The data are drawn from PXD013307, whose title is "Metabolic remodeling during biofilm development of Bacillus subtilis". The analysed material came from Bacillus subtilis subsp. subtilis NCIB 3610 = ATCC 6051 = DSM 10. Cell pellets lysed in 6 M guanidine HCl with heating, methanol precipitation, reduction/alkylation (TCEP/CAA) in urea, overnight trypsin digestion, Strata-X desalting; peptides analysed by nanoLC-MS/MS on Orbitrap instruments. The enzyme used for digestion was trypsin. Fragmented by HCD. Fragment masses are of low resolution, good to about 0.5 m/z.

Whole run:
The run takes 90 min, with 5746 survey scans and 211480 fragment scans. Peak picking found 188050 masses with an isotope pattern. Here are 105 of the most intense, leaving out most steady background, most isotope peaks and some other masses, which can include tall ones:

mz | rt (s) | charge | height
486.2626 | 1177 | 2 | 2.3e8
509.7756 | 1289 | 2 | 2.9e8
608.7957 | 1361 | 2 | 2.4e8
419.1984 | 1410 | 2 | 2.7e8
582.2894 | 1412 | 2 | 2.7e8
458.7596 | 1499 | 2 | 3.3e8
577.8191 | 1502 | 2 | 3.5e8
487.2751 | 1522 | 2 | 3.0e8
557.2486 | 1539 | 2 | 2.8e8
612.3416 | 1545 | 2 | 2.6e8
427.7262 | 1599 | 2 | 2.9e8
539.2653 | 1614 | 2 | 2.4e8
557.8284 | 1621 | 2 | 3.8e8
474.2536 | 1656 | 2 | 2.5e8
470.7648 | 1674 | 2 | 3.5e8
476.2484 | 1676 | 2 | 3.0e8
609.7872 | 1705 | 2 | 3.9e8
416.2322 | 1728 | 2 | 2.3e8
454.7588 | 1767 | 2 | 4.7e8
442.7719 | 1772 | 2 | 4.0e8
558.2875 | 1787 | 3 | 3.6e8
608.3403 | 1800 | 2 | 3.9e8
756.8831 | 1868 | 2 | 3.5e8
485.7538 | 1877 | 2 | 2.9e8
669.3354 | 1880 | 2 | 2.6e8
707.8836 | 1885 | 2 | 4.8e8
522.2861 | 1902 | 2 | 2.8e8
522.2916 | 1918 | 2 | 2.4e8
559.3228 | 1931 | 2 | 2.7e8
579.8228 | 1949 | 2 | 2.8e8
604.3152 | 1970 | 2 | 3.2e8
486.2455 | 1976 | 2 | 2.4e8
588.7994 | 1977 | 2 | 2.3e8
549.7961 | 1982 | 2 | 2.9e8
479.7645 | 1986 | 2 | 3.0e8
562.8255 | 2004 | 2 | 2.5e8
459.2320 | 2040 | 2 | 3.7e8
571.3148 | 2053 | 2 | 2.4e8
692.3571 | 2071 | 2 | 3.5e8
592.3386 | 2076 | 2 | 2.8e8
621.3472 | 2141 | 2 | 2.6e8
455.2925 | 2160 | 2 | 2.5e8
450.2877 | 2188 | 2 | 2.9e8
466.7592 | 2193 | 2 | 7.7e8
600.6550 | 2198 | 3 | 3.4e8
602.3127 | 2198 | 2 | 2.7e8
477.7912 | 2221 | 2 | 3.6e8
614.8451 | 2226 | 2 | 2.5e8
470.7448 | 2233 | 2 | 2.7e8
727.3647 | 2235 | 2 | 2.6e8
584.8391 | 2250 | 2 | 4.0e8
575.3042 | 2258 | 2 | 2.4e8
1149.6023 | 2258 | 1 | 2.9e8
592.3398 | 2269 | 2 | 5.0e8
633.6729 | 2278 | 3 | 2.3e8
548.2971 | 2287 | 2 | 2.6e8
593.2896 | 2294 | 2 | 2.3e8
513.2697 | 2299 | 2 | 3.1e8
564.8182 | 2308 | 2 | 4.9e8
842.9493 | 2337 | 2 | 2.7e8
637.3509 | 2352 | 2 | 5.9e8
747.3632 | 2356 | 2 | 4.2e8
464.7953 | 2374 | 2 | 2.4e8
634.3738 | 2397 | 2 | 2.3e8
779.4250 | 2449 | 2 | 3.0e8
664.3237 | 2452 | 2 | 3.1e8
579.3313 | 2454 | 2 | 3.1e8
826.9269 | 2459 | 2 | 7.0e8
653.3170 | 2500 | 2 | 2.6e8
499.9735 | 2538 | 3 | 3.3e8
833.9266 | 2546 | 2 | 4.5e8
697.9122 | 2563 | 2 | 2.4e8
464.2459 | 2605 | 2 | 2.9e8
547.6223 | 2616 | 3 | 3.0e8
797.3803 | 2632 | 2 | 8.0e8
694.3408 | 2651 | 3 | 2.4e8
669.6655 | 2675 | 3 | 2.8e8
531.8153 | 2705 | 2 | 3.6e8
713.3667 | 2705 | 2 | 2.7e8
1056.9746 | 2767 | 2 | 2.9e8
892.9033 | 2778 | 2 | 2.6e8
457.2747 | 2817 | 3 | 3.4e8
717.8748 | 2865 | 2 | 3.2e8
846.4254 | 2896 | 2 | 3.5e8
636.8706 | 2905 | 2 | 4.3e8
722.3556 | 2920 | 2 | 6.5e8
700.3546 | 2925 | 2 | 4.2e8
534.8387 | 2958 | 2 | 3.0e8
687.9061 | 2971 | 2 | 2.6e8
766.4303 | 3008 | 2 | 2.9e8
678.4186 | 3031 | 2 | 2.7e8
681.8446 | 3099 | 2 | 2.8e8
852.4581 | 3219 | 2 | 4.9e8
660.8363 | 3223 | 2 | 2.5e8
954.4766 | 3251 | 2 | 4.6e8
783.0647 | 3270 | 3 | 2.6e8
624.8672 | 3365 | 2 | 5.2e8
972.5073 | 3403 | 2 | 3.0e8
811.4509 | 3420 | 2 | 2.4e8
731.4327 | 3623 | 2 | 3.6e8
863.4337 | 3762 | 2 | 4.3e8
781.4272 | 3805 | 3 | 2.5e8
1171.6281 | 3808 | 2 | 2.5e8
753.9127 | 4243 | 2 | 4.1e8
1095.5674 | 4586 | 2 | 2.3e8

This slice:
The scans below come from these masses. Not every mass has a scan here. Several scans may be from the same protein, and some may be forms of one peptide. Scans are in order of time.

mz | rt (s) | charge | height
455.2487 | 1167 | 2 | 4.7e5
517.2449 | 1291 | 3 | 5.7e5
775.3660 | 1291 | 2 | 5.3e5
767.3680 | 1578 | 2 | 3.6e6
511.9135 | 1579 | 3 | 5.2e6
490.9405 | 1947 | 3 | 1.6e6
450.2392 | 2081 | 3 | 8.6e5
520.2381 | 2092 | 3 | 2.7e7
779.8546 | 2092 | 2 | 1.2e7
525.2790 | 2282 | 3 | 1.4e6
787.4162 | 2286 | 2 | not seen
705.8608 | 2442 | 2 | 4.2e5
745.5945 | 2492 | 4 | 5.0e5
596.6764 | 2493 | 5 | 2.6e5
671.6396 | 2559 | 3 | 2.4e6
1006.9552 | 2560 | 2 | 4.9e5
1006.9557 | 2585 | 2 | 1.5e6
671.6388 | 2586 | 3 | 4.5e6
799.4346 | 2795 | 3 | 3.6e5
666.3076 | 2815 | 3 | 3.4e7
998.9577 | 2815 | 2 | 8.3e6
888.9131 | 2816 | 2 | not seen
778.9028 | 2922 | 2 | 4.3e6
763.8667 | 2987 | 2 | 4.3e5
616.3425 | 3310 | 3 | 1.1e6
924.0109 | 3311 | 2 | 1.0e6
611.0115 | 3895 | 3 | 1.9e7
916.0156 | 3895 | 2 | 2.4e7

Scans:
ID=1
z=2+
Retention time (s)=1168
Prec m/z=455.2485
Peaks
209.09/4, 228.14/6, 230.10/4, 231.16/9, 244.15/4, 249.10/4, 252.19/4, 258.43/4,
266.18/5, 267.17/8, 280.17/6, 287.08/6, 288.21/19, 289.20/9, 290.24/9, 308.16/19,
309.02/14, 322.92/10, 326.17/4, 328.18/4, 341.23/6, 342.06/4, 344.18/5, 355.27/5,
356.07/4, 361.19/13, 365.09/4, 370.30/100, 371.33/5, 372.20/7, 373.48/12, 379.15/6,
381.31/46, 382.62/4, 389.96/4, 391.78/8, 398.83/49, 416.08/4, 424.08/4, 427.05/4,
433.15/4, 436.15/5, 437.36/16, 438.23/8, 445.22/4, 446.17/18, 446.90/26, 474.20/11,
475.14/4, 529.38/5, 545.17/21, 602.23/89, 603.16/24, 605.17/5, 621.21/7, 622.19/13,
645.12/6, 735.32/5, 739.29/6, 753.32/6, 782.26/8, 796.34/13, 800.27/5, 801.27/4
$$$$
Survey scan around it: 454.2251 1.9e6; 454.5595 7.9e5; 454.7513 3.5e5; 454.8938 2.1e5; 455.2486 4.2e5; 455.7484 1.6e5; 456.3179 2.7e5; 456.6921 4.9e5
Candidate sequences: no reliable match

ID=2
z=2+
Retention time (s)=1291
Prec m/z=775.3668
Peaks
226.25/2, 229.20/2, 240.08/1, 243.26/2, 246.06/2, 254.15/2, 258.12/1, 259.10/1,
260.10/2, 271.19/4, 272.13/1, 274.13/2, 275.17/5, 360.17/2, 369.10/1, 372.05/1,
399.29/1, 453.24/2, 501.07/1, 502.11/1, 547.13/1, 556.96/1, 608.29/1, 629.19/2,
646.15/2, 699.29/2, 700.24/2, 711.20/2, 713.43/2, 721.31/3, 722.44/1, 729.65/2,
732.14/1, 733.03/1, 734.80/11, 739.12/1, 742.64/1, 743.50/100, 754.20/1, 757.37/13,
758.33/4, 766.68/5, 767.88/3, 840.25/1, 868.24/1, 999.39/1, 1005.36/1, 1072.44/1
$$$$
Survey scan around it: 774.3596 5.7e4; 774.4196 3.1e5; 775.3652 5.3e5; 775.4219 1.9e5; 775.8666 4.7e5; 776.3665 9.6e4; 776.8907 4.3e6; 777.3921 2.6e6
Candidate sequences:
* RNPIGSENMTGM(ox)AR: tentative
* RNPIGSENM(ox)TGMAR: doubtful
The site of the modification is ambiguous.
Protein: Adenylosuccinate lyase (purB, P12047)
Fragment ions, taking the likeliest candidate:
243.26	a2
254.15	b2-NH3
271.19	b2

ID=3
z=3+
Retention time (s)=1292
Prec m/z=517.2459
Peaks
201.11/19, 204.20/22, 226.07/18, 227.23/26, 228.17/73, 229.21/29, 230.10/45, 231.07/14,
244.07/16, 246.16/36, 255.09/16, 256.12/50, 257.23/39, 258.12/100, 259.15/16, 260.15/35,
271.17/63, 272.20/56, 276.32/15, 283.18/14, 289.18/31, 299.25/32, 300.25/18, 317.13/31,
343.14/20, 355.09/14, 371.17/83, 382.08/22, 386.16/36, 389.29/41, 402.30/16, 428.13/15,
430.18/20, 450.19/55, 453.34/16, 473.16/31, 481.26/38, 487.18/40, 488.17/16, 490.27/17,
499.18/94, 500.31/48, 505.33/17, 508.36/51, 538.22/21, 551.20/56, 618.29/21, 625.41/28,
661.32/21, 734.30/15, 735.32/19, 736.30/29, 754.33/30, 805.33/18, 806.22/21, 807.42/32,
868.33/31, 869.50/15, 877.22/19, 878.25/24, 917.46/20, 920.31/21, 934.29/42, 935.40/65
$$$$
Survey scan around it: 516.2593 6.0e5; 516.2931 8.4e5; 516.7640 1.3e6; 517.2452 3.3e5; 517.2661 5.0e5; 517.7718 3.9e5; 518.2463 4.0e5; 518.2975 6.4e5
Candidate sequences:
* RNPIGSENMTGM(ox)AR: confident
Protein: Adenylosuccinate lyase (purB, P12047)
Fragment ions:
228.17	y2-H2O
246.16	y2
271.17	b2
276.32	y5(2+)
450.19	y4
481.26	b4
538.22	b5
551.20	y5
625.41	b6
754.33	b7
868.33	b8
869.50	b8+i

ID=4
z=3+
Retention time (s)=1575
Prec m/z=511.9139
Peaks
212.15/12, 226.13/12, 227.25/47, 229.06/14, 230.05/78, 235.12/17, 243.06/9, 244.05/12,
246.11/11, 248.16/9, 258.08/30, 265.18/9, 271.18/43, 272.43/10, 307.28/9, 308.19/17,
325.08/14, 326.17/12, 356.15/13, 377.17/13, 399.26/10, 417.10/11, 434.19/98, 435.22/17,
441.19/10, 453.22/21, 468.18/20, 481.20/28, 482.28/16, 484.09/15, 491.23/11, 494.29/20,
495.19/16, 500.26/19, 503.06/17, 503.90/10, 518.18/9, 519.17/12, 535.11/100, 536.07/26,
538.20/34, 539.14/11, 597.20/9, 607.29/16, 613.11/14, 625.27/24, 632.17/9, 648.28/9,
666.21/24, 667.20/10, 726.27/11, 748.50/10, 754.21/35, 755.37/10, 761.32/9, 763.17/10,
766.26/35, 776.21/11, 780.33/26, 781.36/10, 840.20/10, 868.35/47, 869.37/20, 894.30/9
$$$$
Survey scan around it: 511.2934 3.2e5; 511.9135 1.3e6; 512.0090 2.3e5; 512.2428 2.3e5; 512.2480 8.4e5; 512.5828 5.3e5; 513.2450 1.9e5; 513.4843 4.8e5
Compared with scan 3, the neutral mass is about 16.00 Da lighter. Recurring here: that scan's b2, b4, b5, b6, b7, b8 and y2. Shifted by that mass: that scan's y4 to 434.19, y5 to 535.11.
Candidate sequences:
* RNPIGSENMTGMAR: confident
Protein: Adenylosuccinate lyase (purB, P12047)
Fragment ions:
229.06	y2-NH3
243.06	a2
246.11	y2
271.18	b2
377.17	y3
417.10	y4-NH3
434.19	y4
435.22	y4+i
453.22	a4
481.20	b4
500.26	b9(2+)
518.18	y5-NH3 or y10-H2O(2+)
535.11	y5
536.07	y5+i
538.20	b5
539.14	b5+i
607.29	b6-H2O
625.27	b6
632.17	y12(2+)
666.21	y6
667.20	y6+i
754.21	b7
755.37	b7+i
780.33	y7
781.36	y7+i
868.35	b8
869.37	b8+i

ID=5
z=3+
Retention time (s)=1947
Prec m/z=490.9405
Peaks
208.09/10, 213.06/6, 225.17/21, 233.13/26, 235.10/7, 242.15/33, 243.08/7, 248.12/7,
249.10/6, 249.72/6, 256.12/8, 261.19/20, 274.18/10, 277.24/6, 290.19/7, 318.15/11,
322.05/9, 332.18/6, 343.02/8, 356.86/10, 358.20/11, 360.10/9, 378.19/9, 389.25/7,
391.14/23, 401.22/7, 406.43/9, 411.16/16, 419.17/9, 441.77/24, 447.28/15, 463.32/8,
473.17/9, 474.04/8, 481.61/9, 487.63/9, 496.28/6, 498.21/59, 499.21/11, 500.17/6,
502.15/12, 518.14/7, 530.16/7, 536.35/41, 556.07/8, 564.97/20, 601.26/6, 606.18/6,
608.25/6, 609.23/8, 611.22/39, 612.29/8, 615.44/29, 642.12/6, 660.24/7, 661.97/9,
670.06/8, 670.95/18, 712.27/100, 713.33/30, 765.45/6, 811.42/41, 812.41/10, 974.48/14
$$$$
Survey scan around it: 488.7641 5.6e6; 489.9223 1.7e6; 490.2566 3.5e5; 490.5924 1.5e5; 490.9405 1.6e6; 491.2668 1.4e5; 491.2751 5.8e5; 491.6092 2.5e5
Candidate sequences:
* LQTGPYVTISHVR: confident
Protein: Bacillaene synthase dehydratase PksH (pksH, P40805)
Fragment ions:
242.15	b2
256.12	y2-H2O
274.18	y2
343.02	b3
356.86	y6(2+)
406.43	y7(2+)
411.16	y3
487.63	y8(2+) or b9(2+)
498.21	y4
499.21	y4+i
536.35	y9(2+)
564.97	y10(2+)
611.22	y5
612.29	y5+i
615.44	y11(2+)
660.24	b6
712.27	y6
713.33	y6+i
811.42	y7
812.41	y7+i
974.48	y8

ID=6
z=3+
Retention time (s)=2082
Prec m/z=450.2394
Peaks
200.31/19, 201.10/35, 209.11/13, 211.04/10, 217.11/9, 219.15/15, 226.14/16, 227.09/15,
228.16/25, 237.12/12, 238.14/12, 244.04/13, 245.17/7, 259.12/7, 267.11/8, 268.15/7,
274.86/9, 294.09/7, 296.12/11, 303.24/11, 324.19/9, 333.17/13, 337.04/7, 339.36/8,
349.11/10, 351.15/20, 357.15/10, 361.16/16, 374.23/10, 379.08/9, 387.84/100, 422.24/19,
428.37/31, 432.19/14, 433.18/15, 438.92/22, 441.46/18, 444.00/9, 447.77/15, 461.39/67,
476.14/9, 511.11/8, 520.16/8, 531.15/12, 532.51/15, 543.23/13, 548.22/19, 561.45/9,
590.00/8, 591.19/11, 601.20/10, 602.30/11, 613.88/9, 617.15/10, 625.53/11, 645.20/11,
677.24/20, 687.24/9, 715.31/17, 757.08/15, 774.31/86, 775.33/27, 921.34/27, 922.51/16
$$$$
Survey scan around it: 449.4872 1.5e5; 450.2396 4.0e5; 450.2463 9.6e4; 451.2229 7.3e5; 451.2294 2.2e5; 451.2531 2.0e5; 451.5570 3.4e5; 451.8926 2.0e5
Candidate sequences:
* NLTVFPENMKR: confident
Protein: Adenylosuccinate lyase (purB, P12047)
Fragment ions:
211.04	b2-NH3
228.16	b2
259.12	y6(3+)
303.24	y2
339.36	y5(2+)
387.84	y6(2+)
428.37	b4
461.39	y7(2+)
511.11	y8(2+)
548.22	y4
561.45	y9(2+)
677.24	y5
774.31	y6
775.33	y6+i
921.34	y7
922.51	y7+i

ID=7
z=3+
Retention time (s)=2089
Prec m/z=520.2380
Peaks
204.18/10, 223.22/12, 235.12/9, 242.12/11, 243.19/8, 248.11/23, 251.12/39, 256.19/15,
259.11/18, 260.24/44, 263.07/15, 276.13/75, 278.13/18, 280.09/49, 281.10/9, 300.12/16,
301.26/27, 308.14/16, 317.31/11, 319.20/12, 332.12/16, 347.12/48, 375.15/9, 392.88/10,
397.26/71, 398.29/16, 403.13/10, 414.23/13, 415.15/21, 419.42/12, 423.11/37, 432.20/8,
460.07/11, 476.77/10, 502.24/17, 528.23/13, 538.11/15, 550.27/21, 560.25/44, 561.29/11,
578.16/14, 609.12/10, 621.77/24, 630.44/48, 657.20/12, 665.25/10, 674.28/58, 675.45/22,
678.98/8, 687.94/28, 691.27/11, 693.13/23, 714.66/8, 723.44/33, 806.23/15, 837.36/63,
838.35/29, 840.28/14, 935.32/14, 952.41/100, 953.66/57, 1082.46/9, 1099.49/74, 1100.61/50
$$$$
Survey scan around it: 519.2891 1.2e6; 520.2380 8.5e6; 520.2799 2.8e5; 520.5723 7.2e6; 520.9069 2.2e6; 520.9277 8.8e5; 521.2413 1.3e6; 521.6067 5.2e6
Candidate sequences:
* IADC(cam)FDYNYHLK: confident
Protein: Adenylosuccinate lyase (purB, P12047)
Fragment ions:
242.12	y2-H2O
260.24	y2
280.09	y6(3+)
300.12	b3
397.26	y3
398.29	y3+i
419.42	y6(2+)
432.20	a4
460.07	b4
476.77	y7(2+)
550.27	y8(2+)
560.25	y4
561.29	y4+i
630.44	y9(2+)
674.28	y5
675.45	y5+i
687.94	y10(2+)
723.44	y11(2+)
837.36	y6
838.35	y6+i
952.41	y7
1082.46	y8-NH3
1099.49	y8
1100.61	y8+i

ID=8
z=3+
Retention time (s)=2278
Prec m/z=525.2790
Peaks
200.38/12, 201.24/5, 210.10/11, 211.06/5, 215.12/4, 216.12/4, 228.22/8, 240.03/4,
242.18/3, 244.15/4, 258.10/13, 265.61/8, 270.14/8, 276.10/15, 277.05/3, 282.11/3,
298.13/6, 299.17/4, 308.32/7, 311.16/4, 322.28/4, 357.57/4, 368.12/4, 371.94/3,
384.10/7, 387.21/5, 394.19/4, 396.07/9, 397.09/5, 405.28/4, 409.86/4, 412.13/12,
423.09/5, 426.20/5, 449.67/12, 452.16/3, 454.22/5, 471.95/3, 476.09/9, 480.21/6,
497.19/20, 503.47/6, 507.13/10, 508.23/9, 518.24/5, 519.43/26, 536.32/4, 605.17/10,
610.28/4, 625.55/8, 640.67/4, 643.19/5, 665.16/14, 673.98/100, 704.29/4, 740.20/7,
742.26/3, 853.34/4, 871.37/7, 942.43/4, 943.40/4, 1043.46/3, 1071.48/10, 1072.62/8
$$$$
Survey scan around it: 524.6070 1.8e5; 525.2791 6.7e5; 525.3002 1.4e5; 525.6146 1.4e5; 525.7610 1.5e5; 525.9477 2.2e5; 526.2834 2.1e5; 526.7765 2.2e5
Candidate sequences:
* QVPFRELVEAEEK: confident
Protein: Adenylosuccinate lyase (purB, P12047)
Fragment ions:
210.10	b2-H2O
228.22	b2
258.10	y2-H2O
276.10	y2
387.21	y3-H2O
405.28	y3
449.67	y11(3+)
454.22	b4-H2O
476.09	y4
519.43	parent-H2O(3+)
605.17	y5
610.28	b5-H2O
625.55	y10(2+)
673.98	y11(2+)
704.29	y6

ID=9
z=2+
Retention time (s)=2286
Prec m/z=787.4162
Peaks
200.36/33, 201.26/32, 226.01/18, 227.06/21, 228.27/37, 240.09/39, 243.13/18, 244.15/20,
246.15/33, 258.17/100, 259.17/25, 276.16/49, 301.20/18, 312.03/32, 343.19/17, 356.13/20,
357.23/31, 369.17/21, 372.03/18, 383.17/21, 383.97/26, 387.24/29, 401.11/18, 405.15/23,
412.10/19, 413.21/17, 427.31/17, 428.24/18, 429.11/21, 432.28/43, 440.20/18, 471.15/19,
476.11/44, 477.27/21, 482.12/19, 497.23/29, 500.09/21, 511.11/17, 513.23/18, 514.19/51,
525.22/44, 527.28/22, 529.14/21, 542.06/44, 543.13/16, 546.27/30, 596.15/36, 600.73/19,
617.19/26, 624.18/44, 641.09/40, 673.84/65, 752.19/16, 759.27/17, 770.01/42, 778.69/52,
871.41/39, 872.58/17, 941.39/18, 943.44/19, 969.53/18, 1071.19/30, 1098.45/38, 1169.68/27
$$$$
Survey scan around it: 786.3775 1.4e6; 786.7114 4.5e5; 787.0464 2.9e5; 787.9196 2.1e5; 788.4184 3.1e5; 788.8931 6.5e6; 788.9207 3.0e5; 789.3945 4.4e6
Same neutral mass as scan 8, at another charge and at about the same time. Shared peaks include that scan's b2, y2, y3, y4 and y11(2+).
Candidate sequences:
* QVPFRELVEAEEK: fairly confident
Protein: Adenylosuccinate lyase (purB, P12047)
Fragment ions:
228.27	b2
276.16	y2
387.24	y3-H2O
405.15	y3
476.11	y4
673.84	y11(2+)
778.69	parent-H2O(2+)
969.53	b8
1098.45	b9
1169.68	b10

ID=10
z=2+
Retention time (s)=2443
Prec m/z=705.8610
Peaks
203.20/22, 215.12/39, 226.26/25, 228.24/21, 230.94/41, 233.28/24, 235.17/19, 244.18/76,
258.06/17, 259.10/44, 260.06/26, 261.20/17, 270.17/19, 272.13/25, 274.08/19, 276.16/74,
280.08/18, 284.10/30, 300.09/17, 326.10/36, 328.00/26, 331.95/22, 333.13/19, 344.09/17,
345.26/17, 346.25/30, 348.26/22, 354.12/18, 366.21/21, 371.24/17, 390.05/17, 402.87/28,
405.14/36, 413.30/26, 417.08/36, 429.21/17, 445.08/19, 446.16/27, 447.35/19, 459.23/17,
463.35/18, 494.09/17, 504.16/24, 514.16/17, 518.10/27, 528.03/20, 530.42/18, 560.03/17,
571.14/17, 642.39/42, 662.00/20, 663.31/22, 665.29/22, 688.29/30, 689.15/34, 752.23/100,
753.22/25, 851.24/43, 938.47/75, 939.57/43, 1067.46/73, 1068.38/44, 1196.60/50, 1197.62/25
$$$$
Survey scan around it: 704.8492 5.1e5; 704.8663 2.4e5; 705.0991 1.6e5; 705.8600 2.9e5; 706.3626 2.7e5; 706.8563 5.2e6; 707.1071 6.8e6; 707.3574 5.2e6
Candidate sequences:
* LTEESVSFLETR: confident
Protein: Corrinoid adenosyltransferase (yvqK, O34899)
Fragment ions:
215.12	b2
258.06	y2-H2O
276.16	y2
326.10	b3-H2O
344.09	b3
405.14	y3
445.08	a4
518.10	y4
560.03	b5
665.29	y5
752.23	y6
753.22	y6+i
851.24	y7
938.47	y8
939.57	y8+i
1067.46	y9
1068.38	y9+i
1196.60	y10
1197.62	y10+i

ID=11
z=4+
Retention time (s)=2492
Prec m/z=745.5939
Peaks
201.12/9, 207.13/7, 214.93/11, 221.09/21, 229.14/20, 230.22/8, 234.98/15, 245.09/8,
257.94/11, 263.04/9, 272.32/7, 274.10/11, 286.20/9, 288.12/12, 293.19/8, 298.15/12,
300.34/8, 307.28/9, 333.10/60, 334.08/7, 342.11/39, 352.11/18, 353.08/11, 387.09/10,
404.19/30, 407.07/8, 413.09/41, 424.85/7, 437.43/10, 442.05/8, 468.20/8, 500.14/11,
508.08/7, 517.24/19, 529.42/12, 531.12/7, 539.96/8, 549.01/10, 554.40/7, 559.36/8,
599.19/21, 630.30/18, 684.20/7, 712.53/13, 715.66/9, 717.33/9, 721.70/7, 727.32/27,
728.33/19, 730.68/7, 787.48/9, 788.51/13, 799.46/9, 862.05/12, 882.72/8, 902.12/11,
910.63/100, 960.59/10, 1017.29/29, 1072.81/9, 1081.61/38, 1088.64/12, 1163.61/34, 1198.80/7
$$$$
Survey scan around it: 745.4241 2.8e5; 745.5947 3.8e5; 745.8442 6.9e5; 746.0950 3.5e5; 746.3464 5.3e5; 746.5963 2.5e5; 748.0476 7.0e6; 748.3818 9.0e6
Candidate sequences:
* GYMMTAYENVPLWHERDISHSSAER: confident
Protein: Adenylosuccinate lyase (purB, P12047)
Fragment ions:
221.09	b2
286.20	y2-H2O
352.11	b3
712.53	y12(2+)
721.70	y18(3+)
862.05	y14(2+)
910.63	y15(2+)
1017.29	y17(2+)
1081.61	y18(2+)
1198.80	y20(2+)

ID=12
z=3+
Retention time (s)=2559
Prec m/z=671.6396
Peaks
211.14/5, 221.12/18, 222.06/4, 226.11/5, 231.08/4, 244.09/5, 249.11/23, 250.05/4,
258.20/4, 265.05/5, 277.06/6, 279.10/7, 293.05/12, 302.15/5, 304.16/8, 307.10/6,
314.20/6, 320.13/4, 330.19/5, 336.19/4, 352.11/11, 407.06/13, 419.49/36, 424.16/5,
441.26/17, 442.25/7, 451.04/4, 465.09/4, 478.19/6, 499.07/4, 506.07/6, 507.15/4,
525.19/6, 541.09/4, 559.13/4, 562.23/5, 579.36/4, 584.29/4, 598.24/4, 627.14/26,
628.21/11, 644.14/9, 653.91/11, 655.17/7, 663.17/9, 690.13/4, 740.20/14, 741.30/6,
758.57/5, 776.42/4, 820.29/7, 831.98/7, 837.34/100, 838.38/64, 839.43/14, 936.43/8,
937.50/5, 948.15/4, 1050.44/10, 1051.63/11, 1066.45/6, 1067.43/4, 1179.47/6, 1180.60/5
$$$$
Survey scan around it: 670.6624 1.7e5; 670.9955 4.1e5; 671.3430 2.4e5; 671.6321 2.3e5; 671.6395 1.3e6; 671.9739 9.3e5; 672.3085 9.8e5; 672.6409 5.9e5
Candidate sequences:
* GYMM(ox)TAYENVPLWHER: fairly confident
* GYM(ox)MTAYENVPLWHER: doubtful
The site of the modification is ambiguous.
Protein: Adenylosuccinate lyase (purB, P12047)
Fragment ions, taking the likeliest candidate:
221.12	b2 or y3(2+)
304.16	y2
352.11	b3
419.49	y6(2+)
424.16	y3-NH3
441.26	y3
442.25	y3+i
499.07	b4
627.14	y4
628.21	y4+i
663.17	y10-H2O(2+) or y10-NH3(2+)
740.20	y5
741.30	y5+i
820.29	y6-NH3
837.34	y6
838.38	y6+i
936.43	y7
937.50	y7+i
1050.44	y8
1179.47	y9
1180.60	y9+i

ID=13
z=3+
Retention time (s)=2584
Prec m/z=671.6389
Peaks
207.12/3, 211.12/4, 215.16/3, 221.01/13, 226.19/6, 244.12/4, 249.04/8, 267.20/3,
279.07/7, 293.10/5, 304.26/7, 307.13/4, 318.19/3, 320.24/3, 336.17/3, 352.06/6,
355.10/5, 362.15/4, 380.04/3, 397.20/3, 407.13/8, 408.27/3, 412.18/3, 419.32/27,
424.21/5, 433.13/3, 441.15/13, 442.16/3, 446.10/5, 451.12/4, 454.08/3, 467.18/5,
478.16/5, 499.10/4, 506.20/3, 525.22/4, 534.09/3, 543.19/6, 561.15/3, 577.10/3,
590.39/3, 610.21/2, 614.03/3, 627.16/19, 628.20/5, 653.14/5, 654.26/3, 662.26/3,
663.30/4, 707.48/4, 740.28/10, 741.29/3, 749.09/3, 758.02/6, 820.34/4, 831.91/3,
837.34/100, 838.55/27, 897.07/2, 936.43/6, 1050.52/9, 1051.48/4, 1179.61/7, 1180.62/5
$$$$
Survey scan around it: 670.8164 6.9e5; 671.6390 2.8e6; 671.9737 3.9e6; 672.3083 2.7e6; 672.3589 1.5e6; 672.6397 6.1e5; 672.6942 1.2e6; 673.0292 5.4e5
The same precursor as scan 12 and at about the same time. Shared peaks include that scan's y3, y4, y5, y6, y6(2+), y7, y8 and y9.
Candidate sequences:
* GYMM(ox)TAYENVPLWHER: fairly confident
* GYM(ox)MTAYENVPLWHER: doubtful
The site of the modification is ambiguous.
Protein: Adenylosuccinate lyase (purB, P12047)
Fragment ions, taking the likeliest candidate:
221.01	b2
352.06	b3
419.32	y6(2+)
441.15	y3
442.16	y3+i
499.10	b4
590.39	y9(2+)
610.21	y4-NH3
627.16	y4
653.14	b6-H2O
740.28	y5
741.29	y5+i
820.34	y6-NH3
837.34	y6
936.43	y7
1050.52	y8
1051.48	y8+i
1179.61	y9
1180.62	y9+i

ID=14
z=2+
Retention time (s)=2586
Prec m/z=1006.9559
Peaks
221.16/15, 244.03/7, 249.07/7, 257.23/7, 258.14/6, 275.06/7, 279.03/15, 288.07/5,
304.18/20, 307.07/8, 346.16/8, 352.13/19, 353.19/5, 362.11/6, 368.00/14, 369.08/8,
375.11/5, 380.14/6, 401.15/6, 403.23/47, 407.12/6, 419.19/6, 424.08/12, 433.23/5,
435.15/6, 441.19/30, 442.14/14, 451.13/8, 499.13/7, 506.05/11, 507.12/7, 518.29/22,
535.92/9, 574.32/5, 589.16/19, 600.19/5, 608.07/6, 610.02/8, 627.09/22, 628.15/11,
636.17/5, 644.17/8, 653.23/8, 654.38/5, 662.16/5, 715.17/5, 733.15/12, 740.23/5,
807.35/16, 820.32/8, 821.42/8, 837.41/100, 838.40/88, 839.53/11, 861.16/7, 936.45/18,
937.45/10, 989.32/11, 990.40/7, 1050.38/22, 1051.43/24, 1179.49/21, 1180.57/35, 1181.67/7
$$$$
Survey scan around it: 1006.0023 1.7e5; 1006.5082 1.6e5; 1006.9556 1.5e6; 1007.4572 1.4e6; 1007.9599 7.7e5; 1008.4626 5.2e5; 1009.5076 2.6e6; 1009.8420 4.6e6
Same neutral mass as scan 12, in a different charge state and at about the same time. The peaks in common include scan 12's b4, y2, y3, y5, y6, y7, y8 and y9.
Candidate sequences:
* GYMM(ox)TAYENVPLWHER: leaning
* GYM(ox)MTAYENVPLWHER: doubtful
The site of the modification is ambiguous.
Protein: Adenylosuccinate lyase (purB, P12047)
Fragment ions, taking the likeliest candidate:
221.16	b2
304.18	y2
352.13	b3
353.19	b3+i
424.08	y3-NH3
441.19	y3
499.13	b4
600.19	b5
653.23	b6-H2O
740.23	y5
820.32	y6-NH3
837.41	y6
936.45	y7
937.45	y7+i
1050.38	y8
1179.49	y9

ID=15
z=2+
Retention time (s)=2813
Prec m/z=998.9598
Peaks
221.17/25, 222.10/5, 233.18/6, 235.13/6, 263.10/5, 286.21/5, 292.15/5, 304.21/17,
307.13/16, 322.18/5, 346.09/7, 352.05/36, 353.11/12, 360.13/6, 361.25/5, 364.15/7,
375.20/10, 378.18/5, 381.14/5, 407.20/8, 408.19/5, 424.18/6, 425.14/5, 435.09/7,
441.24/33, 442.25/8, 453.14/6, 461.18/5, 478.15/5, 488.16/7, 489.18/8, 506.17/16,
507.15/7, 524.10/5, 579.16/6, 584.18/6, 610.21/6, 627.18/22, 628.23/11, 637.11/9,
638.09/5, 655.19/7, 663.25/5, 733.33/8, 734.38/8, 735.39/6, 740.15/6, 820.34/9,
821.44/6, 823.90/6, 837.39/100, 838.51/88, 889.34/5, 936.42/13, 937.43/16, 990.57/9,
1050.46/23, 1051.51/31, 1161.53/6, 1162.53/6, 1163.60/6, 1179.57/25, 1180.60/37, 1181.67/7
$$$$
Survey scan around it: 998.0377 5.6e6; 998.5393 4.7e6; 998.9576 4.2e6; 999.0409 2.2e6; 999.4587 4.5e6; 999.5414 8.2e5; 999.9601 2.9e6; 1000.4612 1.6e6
Relative to scan 13, this peptide measures about 15.99 Da lighter. Shared peaks include scan 13's b2, b3, y3, y6, y7, y8 and y9.
Candidate sequences:
* GYMMTAYENVPLWHER: confident
Protein: Adenylosuccinate lyase (purB, P12047)
Fragment ions:
221.17	b2
286.21	y2-H2O
304.21	y2
352.05	b3
353.11	b3+i
424.18	y3-NH3
441.24	y3
442.25	y3+i
584.18	b5
610.21	y4-NH3
627.18	y4 or a6
637.11	b6-H2O
638.09	b6-H2O+i
655.19	b6
820.34	y6-NH3
821.44	y6-NH3+i
837.39	y6
936.42	y7
1050.46	y8
1161.53	y9-H2O
1179.57	y9

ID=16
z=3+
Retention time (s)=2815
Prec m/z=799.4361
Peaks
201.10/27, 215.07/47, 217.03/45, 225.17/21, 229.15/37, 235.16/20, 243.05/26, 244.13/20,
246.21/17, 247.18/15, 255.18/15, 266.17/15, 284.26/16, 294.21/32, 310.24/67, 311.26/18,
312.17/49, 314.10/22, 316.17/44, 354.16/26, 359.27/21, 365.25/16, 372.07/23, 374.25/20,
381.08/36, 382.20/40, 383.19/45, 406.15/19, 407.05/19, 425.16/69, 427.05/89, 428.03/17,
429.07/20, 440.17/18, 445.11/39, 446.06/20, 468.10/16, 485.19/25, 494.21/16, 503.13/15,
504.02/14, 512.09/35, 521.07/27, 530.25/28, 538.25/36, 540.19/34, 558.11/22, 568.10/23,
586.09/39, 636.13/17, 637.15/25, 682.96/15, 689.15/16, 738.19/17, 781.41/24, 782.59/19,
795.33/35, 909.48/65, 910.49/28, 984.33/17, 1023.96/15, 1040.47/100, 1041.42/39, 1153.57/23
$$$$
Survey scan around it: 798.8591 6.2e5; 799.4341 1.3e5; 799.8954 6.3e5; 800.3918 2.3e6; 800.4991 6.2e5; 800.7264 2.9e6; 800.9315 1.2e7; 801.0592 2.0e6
Candidate sequences: no peptide assigned

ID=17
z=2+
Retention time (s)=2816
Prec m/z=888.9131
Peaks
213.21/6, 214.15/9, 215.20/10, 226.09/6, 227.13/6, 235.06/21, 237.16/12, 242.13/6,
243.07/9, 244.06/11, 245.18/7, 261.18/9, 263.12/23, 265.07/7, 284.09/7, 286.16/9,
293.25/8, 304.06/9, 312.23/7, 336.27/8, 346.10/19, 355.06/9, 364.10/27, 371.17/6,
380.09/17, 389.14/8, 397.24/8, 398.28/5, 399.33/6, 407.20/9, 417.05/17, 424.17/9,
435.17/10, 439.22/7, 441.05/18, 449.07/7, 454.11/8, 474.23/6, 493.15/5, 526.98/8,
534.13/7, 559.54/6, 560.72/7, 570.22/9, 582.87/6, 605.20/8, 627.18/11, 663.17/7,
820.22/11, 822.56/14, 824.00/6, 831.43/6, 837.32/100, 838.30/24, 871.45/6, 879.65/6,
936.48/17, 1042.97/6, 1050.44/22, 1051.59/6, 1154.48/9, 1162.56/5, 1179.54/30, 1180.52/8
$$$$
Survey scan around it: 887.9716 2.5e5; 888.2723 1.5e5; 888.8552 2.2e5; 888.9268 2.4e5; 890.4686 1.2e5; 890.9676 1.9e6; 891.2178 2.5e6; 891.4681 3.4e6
Relative to scan 15, the neutral mass is about 220.09 Da lighter. Recurring here: scan 15's y2, y3, y6, y7, y8 and y9. Moved by the same mass: that scan's b5 to 364.10 (b3 here), b6 to 435.17 (b4 here).
Candidate sequences:
* MMTAYENVPLWHER: confident
Protein: Adenylosuccinate lyase (purB, P12047)
Fragment ions:
235.06	a2
263.12	b2
286.16	y2-H2O
304.06	y2
346.10	b3-H2O
364.10	b3
407.20	a4
417.05	b4-H2O
424.17	y3-NH3
435.17	b4
441.05	y3
570.22	a5
627.18	y4
837.32	y6
838.30	y6+i
936.48	y7
1050.44	y8
1051.59	y8+i
1162.56	y9-NH3
1179.54	y9
1180.52	y9+i

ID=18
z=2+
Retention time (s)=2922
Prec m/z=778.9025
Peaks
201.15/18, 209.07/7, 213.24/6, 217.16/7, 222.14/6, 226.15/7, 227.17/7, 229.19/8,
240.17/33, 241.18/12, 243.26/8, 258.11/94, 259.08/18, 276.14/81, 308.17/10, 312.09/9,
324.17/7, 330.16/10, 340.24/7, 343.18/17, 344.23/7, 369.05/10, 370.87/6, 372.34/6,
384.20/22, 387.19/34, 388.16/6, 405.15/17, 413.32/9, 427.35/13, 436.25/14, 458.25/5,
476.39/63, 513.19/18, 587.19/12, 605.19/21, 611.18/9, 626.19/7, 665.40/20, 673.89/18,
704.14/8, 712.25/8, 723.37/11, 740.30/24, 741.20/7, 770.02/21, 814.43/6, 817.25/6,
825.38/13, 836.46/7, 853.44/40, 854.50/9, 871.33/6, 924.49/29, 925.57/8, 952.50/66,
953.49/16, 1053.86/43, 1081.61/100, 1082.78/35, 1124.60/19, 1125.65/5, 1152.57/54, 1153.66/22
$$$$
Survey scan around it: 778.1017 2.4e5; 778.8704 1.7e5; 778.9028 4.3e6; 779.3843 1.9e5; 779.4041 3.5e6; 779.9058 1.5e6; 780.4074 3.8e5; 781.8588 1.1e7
Compared with scan 8, this peptide measures about 17.02 Da lighter. Recurring here: scan 8's y2, y3, y4, y5 and y11(2+).
Candidate sequences:
* (pyro)-QVPFRELVEAEEK: confident
Protein: Adenylosuccinate lyase (purB, P12047)
Fragment ions:
258.11	y2-H2O
276.14	y2
308.17	b3
387.19	y3-H2O
405.15	y3
427.35	b7(2+) or a4
458.25	y4-H2O
476.39	y4
587.19	y5-H2O
605.19	y5
611.18	b5
673.89	y11(2+)
723.37	b6-NH3 or y12(2+)
740.30	b6
741.20	b6+i
770.02	parent-H2O(2+)
836.46	b7-NH3
853.44	b7
854.50	b7+i
924.49	a8
952.50	b8
953.49	b8+i
1081.61	b9
1082.78	b9+i
1124.60	a10
1152.57	b10
1153.66	b10+i

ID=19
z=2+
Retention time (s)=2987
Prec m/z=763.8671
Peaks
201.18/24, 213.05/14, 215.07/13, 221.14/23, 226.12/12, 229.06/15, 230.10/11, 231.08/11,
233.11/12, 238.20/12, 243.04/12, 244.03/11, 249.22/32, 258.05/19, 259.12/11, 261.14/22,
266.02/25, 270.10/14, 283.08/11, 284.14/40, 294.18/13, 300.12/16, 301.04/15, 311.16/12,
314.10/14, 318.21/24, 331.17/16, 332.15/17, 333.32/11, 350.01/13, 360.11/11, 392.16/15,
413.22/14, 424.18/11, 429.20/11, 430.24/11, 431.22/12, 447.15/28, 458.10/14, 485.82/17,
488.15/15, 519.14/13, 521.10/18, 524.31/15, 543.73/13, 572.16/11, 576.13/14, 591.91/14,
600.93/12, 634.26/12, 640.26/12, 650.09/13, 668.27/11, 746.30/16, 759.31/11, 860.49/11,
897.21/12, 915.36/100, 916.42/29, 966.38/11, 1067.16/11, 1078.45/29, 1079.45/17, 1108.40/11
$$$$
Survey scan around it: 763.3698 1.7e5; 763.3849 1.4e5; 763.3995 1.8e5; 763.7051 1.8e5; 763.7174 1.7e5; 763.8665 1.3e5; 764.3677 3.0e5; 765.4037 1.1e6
Candidate sequences: no peptide assigned

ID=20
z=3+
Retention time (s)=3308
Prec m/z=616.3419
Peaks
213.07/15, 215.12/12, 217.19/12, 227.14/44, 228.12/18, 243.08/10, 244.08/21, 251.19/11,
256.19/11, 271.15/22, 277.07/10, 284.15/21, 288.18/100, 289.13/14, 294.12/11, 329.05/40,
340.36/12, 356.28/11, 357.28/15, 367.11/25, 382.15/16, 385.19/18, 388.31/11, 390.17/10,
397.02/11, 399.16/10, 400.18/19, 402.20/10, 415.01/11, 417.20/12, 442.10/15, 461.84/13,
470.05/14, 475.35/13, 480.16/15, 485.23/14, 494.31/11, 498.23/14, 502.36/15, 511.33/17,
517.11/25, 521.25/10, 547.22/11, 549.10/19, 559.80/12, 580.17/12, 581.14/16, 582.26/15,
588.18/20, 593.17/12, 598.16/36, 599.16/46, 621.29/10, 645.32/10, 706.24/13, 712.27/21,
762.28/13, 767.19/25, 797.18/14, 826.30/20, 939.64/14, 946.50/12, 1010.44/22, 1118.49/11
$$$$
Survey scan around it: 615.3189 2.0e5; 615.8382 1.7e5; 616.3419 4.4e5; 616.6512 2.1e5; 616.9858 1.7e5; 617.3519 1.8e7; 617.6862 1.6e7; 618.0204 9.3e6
Candidate sequences:
* IILPDATIALNYM(ox)LNR: confident
Protein: Adenylosuccinate lyase (purB, P12047)
Fragment ions:
227.14	b2
289.13	y2
385.19	y3-NH3
402.20	y3
502.36	b10-H2O(2+)
511.33	b10(2+)
549.10	y4
712.27	y5
826.30	y6
1010.44	y8

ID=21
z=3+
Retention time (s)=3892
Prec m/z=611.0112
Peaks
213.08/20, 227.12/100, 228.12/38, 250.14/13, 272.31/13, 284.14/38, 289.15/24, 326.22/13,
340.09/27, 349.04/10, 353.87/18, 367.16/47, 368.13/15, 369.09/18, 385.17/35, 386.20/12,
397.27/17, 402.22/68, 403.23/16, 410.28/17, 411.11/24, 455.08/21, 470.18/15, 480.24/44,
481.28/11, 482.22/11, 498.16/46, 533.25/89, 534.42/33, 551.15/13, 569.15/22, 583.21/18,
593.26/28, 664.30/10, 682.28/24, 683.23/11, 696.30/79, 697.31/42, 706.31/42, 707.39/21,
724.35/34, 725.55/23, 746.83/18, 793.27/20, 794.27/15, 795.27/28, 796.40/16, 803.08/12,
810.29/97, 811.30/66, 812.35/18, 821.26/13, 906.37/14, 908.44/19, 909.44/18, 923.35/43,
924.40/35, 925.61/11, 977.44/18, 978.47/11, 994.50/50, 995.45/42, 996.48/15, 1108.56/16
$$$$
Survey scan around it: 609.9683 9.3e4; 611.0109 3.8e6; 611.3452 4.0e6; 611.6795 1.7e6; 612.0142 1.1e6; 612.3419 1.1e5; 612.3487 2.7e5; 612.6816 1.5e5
Compared with scan 20, this peptide measures about 15.99 Da lighter. The peaks in common include that scan's b2, y2 and y3. Moved by the same mass: that scan's y4 to 533.25, y5 to 696.30, y6 to 810.29, y8 to 994.50.
Candidate sequences:
* IILPDATIALNYMLNR: confident
Protein: Adenylosuccinate lyase (purB, P12047)
Fragment ions:
227.12	b2
289.15	y2
385.17	y3-NH3
386.20	y3-NH3+i
402.22	y3
403.23	y3+i
410.28	b8-H2O(2+)
498.16	y8(2+)
533.25	y4
534.42	y4+i
696.30	y5
697.31	y5+i
706.31	b13-H2O(2+) or b7-H2O
724.35	b7
746.83	y13(2+)
793.27	y6-NH3
803.08	y14(2+)
810.29	y6
811.30	y6+i
906.37	y7-NH3
908.44	b9
923.35	y7
977.44	y8-NH3
978.47	y8-NH3+i
994.50	y8

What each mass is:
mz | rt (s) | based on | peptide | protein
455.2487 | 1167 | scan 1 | unknown | -
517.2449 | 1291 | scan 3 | RNPIGSENMTGM(ox)AR | purB
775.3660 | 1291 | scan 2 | RNPIGSENMTGM(ox)AR (site uncertain) | purB
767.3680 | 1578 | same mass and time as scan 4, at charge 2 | RNPIGSENMTGMAR | purB
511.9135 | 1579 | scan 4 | RNPIGSENMTGMAR | purB
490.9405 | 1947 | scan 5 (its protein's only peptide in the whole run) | LQTGPYVTISHVR | pksH (rests on one peptide)
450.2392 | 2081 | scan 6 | NLTVFPENMKR | purB
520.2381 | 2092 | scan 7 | IADC(cam)FDYNYHLK | purB
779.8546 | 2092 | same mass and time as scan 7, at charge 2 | IADC(cam)FDYNYHLK | purB
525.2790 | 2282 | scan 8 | QVPFRELVEAEEK | purB
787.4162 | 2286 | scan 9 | QVPFRELVEAEEK | purB
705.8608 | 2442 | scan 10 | LTEESVSFLETR | yvqK
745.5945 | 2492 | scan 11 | GYMMTAYENVPLWHERDISHSSAER | purB
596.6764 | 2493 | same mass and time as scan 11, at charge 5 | GYMMTAYENVPLWHERDISHSSAER | purB
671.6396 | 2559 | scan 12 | GYMM(ox)TAYENVPLWHER (site uncertain) | purB
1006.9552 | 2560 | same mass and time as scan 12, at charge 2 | GYMM(ox)TAYENVPLWHER (site uncertain) | purB
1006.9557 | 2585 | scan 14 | GYMM(ox)TAYENVPLWHER (site uncertain) | purB
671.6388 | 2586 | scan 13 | GYMM(ox)TAYENVPLWHER (site uncertain) | purB
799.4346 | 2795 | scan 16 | unknown | -
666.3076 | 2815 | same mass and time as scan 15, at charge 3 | GYMMTAYENVPLWHER | purB
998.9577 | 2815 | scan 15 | GYMMTAYENVPLWHER | purB
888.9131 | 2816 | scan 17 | MMTAYENVPLWHER | purB
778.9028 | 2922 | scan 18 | (pyro)-QVPFRELVEAEEK | purB
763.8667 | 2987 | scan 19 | unknown | -
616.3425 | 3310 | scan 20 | IILPDATIALNYM(ox)LNR | purB
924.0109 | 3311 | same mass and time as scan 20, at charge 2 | IILPDATIALNYM(ox)LNR | purB
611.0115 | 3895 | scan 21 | IILPDATIALNYMLNR | purB
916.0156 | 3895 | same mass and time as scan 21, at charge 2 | IILPDATIALNYMLNR | purB

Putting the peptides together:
- Scans 2, 3, 4, 6, 7, 8, 9, 11, 12, 13, 14, 15, 17, 18, 20 and 21: 8 peptides of Adenylosuccinate lyase (purB, P12047). These scans cover residues 269-282, 286-326, 333-343, 386-398 and 408-419 of its 431 residues.